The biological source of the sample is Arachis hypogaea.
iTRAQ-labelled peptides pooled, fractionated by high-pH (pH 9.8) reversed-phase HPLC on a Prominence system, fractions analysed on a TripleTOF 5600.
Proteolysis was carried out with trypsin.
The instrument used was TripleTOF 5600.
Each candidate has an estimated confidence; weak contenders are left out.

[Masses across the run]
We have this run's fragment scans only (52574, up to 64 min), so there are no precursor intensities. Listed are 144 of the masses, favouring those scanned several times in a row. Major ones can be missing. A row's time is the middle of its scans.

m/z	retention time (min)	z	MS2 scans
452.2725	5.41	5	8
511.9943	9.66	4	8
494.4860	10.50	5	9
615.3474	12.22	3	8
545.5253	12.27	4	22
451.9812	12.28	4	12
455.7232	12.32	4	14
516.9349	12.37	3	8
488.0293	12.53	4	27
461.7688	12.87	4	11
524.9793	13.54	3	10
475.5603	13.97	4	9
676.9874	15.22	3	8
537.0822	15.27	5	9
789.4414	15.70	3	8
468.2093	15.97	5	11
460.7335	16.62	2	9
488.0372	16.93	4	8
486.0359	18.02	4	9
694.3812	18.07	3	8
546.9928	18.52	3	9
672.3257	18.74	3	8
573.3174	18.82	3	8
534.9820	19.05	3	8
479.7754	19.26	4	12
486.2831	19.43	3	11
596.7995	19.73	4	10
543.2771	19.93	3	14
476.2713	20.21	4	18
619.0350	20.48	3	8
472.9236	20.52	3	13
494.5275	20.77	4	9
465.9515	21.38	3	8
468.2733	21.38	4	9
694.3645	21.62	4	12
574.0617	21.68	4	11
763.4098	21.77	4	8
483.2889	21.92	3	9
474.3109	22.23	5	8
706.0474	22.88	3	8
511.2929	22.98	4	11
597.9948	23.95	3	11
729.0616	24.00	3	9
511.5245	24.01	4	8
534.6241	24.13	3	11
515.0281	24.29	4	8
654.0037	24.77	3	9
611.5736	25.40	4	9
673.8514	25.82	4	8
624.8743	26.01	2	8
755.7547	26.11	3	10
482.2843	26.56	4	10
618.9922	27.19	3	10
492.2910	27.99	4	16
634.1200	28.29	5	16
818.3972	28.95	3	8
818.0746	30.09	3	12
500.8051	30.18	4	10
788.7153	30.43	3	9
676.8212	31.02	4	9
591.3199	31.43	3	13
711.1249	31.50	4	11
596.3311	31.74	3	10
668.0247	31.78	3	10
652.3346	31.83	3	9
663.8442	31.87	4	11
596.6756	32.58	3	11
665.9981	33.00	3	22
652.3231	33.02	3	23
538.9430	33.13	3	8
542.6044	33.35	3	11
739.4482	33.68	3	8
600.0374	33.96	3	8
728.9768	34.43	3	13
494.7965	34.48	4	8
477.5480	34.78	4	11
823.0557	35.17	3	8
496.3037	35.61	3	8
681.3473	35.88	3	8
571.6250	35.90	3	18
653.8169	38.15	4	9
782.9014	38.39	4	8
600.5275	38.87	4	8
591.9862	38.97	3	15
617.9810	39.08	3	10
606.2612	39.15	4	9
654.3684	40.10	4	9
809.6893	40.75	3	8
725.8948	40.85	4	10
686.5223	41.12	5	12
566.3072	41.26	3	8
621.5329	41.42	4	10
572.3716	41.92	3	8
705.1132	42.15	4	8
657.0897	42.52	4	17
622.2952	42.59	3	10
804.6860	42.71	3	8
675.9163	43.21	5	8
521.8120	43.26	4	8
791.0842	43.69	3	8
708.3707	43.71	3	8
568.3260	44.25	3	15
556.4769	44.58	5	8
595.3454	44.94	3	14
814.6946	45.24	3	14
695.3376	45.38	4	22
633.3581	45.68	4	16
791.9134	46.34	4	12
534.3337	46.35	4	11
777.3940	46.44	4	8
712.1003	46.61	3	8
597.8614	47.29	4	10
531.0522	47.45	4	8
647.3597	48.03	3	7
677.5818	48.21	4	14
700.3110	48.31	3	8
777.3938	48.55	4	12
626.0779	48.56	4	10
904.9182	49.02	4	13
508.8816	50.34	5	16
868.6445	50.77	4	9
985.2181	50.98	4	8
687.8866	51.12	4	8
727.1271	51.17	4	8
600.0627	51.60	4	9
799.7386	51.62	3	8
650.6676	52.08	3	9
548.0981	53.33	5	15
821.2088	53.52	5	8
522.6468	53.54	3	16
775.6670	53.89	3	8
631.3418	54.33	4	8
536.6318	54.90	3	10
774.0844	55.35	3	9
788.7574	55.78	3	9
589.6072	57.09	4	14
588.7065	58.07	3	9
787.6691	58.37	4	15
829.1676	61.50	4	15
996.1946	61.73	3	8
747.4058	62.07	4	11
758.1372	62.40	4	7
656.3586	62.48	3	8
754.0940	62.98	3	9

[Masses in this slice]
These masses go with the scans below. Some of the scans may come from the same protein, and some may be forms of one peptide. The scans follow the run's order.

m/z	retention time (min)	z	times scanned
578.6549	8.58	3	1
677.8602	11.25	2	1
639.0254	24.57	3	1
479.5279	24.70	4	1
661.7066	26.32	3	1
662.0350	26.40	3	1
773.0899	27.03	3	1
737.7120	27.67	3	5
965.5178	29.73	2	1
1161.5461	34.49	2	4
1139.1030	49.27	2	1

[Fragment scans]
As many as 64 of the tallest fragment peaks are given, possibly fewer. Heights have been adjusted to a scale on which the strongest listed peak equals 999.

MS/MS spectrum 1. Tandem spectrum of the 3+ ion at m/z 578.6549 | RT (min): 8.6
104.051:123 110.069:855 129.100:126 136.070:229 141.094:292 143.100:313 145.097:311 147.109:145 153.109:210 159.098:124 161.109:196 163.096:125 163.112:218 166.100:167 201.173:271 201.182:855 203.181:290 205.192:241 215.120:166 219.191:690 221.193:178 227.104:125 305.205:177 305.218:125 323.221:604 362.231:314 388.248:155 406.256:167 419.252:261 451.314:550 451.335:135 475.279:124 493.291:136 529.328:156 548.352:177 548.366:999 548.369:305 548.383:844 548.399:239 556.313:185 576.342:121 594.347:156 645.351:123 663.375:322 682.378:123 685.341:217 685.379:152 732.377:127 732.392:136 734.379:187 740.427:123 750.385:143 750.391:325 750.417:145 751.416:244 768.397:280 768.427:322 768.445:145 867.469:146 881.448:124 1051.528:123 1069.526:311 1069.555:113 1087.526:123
What each peak is:
451.314: y1 +K[+304.2054]
548.369: y2 +P
406.256: b1 +[+304.2054]-T
493.291: b2 +S
594.347: b3 +T
768.397: b5 +SS
1087.526: b8 +MTS
475.279: b2-H2O
663.375: b4-H2O
750.391: b5-H2O
881.448: b6-H2O
1069.526: b8-H2O
104.051: Imm-M
Peptide call: [+304.2054]-TSTSSMTSVPK[+304.2054] [very strong, 99%]
Protein: 26S proteasome non-ATPase regulatory subunit 2 homolog (Ahy_A03g015199, A0A445E060)

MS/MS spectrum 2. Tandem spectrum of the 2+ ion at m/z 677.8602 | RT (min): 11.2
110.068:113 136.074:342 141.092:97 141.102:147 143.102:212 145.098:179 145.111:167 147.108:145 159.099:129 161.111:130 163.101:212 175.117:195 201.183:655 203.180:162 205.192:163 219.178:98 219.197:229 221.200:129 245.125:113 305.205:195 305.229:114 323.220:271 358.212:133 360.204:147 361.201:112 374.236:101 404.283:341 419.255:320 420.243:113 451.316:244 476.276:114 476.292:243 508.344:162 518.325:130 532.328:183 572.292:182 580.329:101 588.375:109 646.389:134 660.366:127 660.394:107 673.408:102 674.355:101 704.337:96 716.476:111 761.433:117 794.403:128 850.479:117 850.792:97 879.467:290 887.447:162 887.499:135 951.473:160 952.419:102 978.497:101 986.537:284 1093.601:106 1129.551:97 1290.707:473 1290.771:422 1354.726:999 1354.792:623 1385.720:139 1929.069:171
What each peak is:
175.117: y1 +R
476.276: y4 +TLS
951.473: y8
404.283: b1 +[+304.2054]-V
518.325: b2 +N
879.467: b5 +VM[+15.9949]D
1093.601: b7 +TL
245.125: y2-NH3
358.212: y3-NH3
Peptide call: [+304.2054]-VNVM[+15.9949]DTLSR [strong, 90%]
Protein: 26S proteasome non-ATPase regulatory subunit 2 homolog (Ahy_A03g015199, A0A445E060)

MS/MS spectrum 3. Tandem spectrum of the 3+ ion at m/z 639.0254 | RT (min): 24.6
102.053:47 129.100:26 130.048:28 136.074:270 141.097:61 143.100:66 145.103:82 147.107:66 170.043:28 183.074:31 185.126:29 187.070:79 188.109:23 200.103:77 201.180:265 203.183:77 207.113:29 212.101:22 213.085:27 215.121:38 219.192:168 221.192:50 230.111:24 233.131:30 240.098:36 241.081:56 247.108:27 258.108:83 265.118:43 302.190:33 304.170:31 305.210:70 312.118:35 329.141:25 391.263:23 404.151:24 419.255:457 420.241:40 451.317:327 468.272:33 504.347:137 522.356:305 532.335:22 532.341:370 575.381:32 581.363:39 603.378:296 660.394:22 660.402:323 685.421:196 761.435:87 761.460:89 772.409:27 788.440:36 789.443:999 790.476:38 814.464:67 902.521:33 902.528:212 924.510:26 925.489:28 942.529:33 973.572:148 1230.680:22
What each peak is:
451.317: y1 +K[+304.2054]
522.356: y2 +A
685.421: y3 +Y
814.464: y4 +E
942.529: y5 +Q
419.255: b1 +[+304.2054]-N
532.341: b2 +L
603.378: b3 +A
660.402: b4 +G
789.443: b5 +E
902.528: b6 +I
973.572: b7 +A
1230.680: b9 +QE
924.510: y5-H2O
925.489: y5-NH3
772.409: b5-NH3
391.263: a1
504.347: a2
575.381: a3
187.070: internal-GE
200.103: internal-AQ
240.098: internal-QE-H2O
258.108: internal-QE
136.074: Imm-Y
Peptide call: [+304.2054]-NLAGEIAQEYAK[+304.2054] [very strong, 99%]
Protein: 26S proteasome non-ATPase regulatory subunit 2 homolog (Ahy_A03g015199, A0A445E060)

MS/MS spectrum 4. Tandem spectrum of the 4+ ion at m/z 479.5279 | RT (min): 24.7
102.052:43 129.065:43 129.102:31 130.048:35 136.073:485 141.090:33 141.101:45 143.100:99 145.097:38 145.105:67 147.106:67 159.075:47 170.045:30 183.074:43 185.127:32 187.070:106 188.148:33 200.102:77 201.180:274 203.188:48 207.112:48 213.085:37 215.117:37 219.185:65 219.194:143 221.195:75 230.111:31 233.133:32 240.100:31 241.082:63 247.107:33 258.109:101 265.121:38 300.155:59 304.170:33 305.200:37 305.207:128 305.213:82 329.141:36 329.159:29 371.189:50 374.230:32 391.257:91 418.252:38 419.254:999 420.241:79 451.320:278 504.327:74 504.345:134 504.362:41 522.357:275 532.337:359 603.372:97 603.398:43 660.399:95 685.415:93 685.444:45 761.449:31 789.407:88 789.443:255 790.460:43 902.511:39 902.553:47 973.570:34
The same neutral mass as scan 3, at another charge and at about the same time. Shared peaks include scan 3's b3, b4, b5, b6, b7, y1, y2 and y3.
What each peak is:
451.320: y1 +K[+304.2054]
522.357: y2 +A
685.415: y3 +Y
419.254: b1 +[+304.2054]-N
532.337: b2 +L
603.372: b3 +A
660.399: b4 +G
789.443: b5 +E
902.511: b6 +I
973.570: b7 +A
391.257: a1
504.345: a2
761.449: a5
129.065: internal-AG
159.075: internal-GE-CO
185.127: internal-LA
187.070: internal-GE
200.102: internal-AQ
240.100: internal-QE-H2O
258.109: internal-QE
300.155: internal-GEI
371.189: internal-LAGE
136.073: Imm-Y
305.213: intact tag
Peptide call: [+304.2054]-NLAGEIAQEYAK[+304.2054] [very strong, 99%]
Protein: 26S proteasome non-ATPase regulatory subunit 2 homolog (Ahy_A03g015199, A0A445E060)

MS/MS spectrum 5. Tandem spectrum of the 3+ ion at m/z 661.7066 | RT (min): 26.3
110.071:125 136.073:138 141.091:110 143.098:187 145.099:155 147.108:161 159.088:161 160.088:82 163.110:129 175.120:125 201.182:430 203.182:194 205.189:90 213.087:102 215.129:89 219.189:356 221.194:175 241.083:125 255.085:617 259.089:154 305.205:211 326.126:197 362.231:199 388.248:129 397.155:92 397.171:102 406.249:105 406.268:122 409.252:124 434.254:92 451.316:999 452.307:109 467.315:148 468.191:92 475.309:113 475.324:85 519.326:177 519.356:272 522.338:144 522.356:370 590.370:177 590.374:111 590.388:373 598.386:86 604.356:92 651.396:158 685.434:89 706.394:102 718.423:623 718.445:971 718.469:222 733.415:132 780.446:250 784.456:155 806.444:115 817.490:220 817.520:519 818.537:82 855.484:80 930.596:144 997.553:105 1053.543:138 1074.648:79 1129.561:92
What each peak is:
451.316: y1 +K[+304.2054]
522.356: y2 +A
651.396: y3 +E
780.446: y4 +E
1053.543: y7 +GSE
406.268: b1 +[+304.2054]-T
519.356: b2 +L
590.388: b3 +A
718.445: b4 +Q
817.520: b5 +V
930.596: b6 +L
1074.648: b8 +GS
Peptide call: [+304.2054]-TLAQVLGSEEEAK[+304.2054] [very strong, 99%]
Protein: MORF/ORRM1/DAG-like MORF domain-containing protein (Ahy_A01g001011, A0A445EM34)

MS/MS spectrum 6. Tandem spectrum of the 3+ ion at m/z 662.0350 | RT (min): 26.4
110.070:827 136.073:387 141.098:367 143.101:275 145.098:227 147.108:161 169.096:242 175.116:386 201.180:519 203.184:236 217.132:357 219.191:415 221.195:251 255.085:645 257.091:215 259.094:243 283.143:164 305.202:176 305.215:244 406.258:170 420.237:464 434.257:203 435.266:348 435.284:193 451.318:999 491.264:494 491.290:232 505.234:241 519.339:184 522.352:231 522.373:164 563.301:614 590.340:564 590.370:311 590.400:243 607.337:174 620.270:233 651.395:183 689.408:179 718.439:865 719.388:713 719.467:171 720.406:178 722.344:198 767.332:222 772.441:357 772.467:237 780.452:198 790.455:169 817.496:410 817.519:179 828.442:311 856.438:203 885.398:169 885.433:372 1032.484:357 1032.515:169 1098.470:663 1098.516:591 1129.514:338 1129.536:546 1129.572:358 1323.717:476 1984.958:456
What each peak is:
451.318: y1 +K[+304.2054]
522.352: y2 +A
651.395: y3 +E
780.452: y4 +E
406.258: b1 +[+304.2054]-T
519.339: b2 +L
590.370: b3 +A
718.439: b4 +Q
817.519: b5 +V
Peptide call: [+304.2054]-TLAQVLGSEEEAK[+304.2054] isolated at M+1 [very strong, 99%]
Protein: MORF/ORRM1/DAG-like MORF domain-containing protein (Ahy_A01g001011, A0A445EM34)

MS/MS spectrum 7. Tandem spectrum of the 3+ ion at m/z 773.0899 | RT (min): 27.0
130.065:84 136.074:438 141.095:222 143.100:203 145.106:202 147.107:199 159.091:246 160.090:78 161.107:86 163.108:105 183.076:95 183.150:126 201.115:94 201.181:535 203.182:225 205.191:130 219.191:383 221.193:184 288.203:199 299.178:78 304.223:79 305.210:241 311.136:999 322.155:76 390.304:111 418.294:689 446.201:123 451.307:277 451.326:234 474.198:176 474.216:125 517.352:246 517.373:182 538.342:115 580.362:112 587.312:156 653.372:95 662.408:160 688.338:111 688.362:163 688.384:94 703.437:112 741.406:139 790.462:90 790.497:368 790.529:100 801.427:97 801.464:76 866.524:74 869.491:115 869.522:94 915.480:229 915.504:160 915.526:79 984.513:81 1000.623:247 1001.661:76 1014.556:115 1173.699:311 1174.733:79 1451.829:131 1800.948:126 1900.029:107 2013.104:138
What each peak is: nothing assigned
Peptide call: no reliable match

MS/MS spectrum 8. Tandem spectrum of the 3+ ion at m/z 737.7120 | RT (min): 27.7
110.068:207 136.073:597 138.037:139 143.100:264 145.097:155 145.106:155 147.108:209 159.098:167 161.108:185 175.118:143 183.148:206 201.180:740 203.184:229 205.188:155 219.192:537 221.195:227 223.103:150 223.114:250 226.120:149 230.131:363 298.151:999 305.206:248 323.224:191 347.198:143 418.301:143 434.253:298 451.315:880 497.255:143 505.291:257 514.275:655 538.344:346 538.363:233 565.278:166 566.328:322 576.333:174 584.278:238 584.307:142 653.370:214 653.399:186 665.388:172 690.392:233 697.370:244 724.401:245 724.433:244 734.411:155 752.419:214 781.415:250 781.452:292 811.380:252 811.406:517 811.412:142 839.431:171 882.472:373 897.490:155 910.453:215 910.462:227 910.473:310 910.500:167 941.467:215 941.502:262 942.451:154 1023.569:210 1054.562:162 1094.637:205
What each peak is:
175.118: y1 +R
514.275: y5
724.401: y7 +PI
941.467: y9 +C[+57.0215]G
1054.562: y10 +L
566.328: b2 +[+304.2054]-FN
665.388: b3 +V
752.419: b4 +S
497.255: y5-NH3
734.411: b4-H2O
897.490: b5-H2O
724.433: a4
136.073: Imm-Y
Peptide call: [+304.2054]-FNVSYNQLC[+57.0215]GPIPQGGR [very strong, 99%]
Protein: Leucine-rich repeat-containing N-terminal plant-type domain-containing protein (Ahy_A03g010486, A0A445DM99)

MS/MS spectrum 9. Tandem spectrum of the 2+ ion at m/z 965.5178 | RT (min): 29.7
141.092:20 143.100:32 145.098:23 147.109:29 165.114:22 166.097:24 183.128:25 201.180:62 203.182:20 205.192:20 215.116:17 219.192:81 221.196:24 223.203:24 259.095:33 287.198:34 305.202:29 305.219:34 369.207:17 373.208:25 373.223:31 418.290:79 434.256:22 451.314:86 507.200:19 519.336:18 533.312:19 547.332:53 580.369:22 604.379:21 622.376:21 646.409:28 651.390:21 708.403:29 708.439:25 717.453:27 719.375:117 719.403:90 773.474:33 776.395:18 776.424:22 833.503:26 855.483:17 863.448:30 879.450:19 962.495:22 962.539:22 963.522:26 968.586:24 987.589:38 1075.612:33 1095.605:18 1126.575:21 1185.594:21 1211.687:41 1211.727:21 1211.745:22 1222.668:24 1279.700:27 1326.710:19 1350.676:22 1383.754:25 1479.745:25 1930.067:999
What each peak is:
451.314: y1 +K[+304.2054]
580.369: y2 +E
651.390: y3 +A
708.403: y4 +G
855.483: y5 +F
968.586: y6 +L
1211.687: y9 +GSV
1326.710: y10 +D
1383.754: y11 +G
418.290: b1 +[+304.2054]-L
547.332: b2 +E
719.375: b4 +GD
776.395: b5 +G
863.448: b6 +S
962.495: b7 +V
1075.612: b8 +L
1222.668: b9 +F
1279.700: b10 +G
1479.745: b12 +AE
519.336: a2
1930.067: precursor
Peptide call: [+304.2054]-LEGDGSVLFGAEK[+304.2054] [very strong, 99%]
Protein: Leucine-rich repeat-containing N-terminal plant-type domain-containing protein (Ahy_A03g010486, A0A445DM99)

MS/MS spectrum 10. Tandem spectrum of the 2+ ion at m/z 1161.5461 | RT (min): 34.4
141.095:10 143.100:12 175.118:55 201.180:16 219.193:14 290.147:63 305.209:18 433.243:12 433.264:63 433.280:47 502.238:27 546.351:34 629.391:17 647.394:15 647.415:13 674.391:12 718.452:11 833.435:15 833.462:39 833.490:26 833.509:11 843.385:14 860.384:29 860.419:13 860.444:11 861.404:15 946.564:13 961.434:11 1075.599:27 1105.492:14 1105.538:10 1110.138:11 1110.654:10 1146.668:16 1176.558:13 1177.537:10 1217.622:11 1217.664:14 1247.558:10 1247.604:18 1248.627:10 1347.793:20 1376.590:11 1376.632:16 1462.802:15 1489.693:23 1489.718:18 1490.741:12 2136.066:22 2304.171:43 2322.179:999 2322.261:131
What each peak is:
175.118: y1 +R
290.147: y2 +D
860.384: y7
961.434: y8 +T
1105.492: y10 +GS
1247.558: y12 +AA
1376.590: y13 +E
1489.693: y14 +L
433.264: b1 +[+304.2054]-Q
546.351: b2 +L
647.394: b3 +T
718.452: b4 +A
833.462: b5 +D
946.564: b6 +L
1075.599: b7 +E
1217.664: b9 +AA
629.391: b3-H2O
305.209: intact tag
Peptide call: [+304.2054]-QLTADLEAAGSTPFNPDDR [very strong, 99%]
Protein: Carbonic anhydrase (Ahy_A03g011092, A0A445DPL3)

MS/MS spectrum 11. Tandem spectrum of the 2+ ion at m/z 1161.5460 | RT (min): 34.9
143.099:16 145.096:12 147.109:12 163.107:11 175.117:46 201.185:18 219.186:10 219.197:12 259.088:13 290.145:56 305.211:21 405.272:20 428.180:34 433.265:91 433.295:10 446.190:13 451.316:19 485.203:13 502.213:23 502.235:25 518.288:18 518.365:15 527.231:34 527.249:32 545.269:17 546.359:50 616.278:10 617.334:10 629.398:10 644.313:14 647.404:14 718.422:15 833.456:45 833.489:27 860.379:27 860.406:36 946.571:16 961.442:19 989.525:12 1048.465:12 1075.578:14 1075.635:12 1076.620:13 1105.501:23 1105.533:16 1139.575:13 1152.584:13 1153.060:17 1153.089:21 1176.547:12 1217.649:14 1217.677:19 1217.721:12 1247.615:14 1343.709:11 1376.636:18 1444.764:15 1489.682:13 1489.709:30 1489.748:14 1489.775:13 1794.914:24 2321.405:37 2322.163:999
The same precursor as scan 10. The peaks in common include scan 10's b7, b9, y1, y2, y7, y8, y10 and y14.
What each peak is:
175.117: y1 +R
290.145: y2 +D
502.235: y4 +PD
616.278: y5 +N
860.379: y7 +PF
961.442: y8 +T
1048.465: y9 +S
1105.501: y10 +G
1176.547: y11 +A
1489.682: y14 +LEA
433.265: b1 +[+304.2054]-Q
546.359: b2 +L
647.404: b3 +T
833.456: b5 +AD
1075.578: b7 +LE
1217.677: b9 +AA
485.203: y4-NH3
629.398: b3-H2O
1343.709: b11-H2O
1444.764: b12-H2O
405.272: a1
518.365: a2
1152.584: precursor-H2O^2
1153.060: precursor-NH3^2
2322.163: precursor
305.211: intact tag
1153.089: precursor-H2O^2 M+1
Peptide call: [+304.2054]-QLTADLEAAGSTPFNPDDR [very strong, 99%]
Protein: Carbonic anhydrase (Ahy_A03g011092, A0A445DPL3)

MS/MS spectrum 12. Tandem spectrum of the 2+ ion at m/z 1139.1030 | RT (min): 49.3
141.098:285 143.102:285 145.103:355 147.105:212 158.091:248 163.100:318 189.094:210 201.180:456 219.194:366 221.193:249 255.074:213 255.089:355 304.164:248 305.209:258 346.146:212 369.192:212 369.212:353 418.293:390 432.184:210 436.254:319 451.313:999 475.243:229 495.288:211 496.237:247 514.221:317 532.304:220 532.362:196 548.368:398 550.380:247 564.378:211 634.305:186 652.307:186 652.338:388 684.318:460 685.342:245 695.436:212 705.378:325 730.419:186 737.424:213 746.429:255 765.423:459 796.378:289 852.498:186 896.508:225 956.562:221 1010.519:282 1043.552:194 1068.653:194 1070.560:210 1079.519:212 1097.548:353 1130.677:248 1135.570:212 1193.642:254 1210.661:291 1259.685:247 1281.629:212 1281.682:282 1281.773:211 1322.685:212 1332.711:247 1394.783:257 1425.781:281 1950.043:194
What each peak is:
451.313: y1 +K[+304.2054]
695.436: y3 +ML
436.254: b1 +[+304.2054]-M
652.338: b3 +SE
765.423: b4 +L
1010.519: b7 +SGT
1097.548: b8 +S
1281.682: b10 +LA
634.305: b3-H2O
1079.519: b8-H2O
495.288: a2
737.424: a4
Peptide call: [+304.2054]-MSELSGTSLALTSMLK[+304.2054] [very strong, 99%]
Protein: Glabrous enhancer-binding protein-like DBD domain-containing protein (Ahy_B06g084634, A0A444YSF8)

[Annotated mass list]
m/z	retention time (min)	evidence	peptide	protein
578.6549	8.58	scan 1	[+304.2054]-TSTSSMTSVPK[+304.2054]	26S proteasome non-ATPase regulatory subunit 2 homolog (A0A445E060)
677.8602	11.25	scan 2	[+304.2054]-VNVM[+15.9949]DTLSR	26S proteasome non-ATPase regulatory subunit 2 homolog (A0A445E060)
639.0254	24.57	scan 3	[+304.2054]-NLAGEIAQEYAK[+304.2054]	26S proteasome non-ATPase regulatory subunit 2 homolog (A0A445E060)
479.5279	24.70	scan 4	[+304.2054]-NLAGEIAQEYAK[+304.2054]	26S proteasome non-ATPase regulatory subunit 2 homolog (A0A445E060)
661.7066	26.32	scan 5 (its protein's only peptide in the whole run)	[+304.2054]-TLAQVLGSEEEAK[+304.2054]	MORF/ORRM1/DAG-like MORF domain-containing protein (A0A445EM34) (rests on one peptide)
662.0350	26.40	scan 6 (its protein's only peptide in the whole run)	[+304.2054]-TLAQVLGSEEEAK[+304.2054] isolated at M+1	MORF/ORRM1/DAG-like MORF domain-containing protein (A0A445EM34) (rests on one peptide)
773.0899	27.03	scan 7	unassigned	-
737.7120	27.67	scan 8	[+304.2054]-FNVSYNQLC[+57.0215]GPIPQGGR	Leucine-rich repeat-containing N-terminal plant-type domain-containing protein (A0A445DM99)
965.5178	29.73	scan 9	[+304.2054]-LEGDGSVLFGAEK[+304.2054]	Leucine-rich repeat-containing N-terminal plant-type domain-containing protein (A0A445DM99)
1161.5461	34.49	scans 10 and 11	[+304.2054]-QLTADLEAAGSTPFNPDDR	Carbonic anhydrase (A0A445DPL3)
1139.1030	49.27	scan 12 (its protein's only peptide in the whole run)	[+304.2054]-MSELSGTSLALTSMLK[+304.2054]	Glabrous enhancer-binding protein-like DBD domain-containing protein (A0A444YSF8) (rests on one peptide)

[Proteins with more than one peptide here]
- Scans 1, 2, 3 and 4: 3 peptides of 26S proteasome non-ATPase regulatory subunit 2 homolog (Ahy_A03g015199, A0A445E060). These scans cover residues 75-85, 154-165 and 684-692 of its 889 residues.
- Scans 8 and 9: 2 peptides of Leucine-rich repeat-containing N-terminal plant-type domain-containing protein (Ahy_A03g010486, A0A445DM99). These scans cover residues 235-247 and 299-315 of its 342 residues.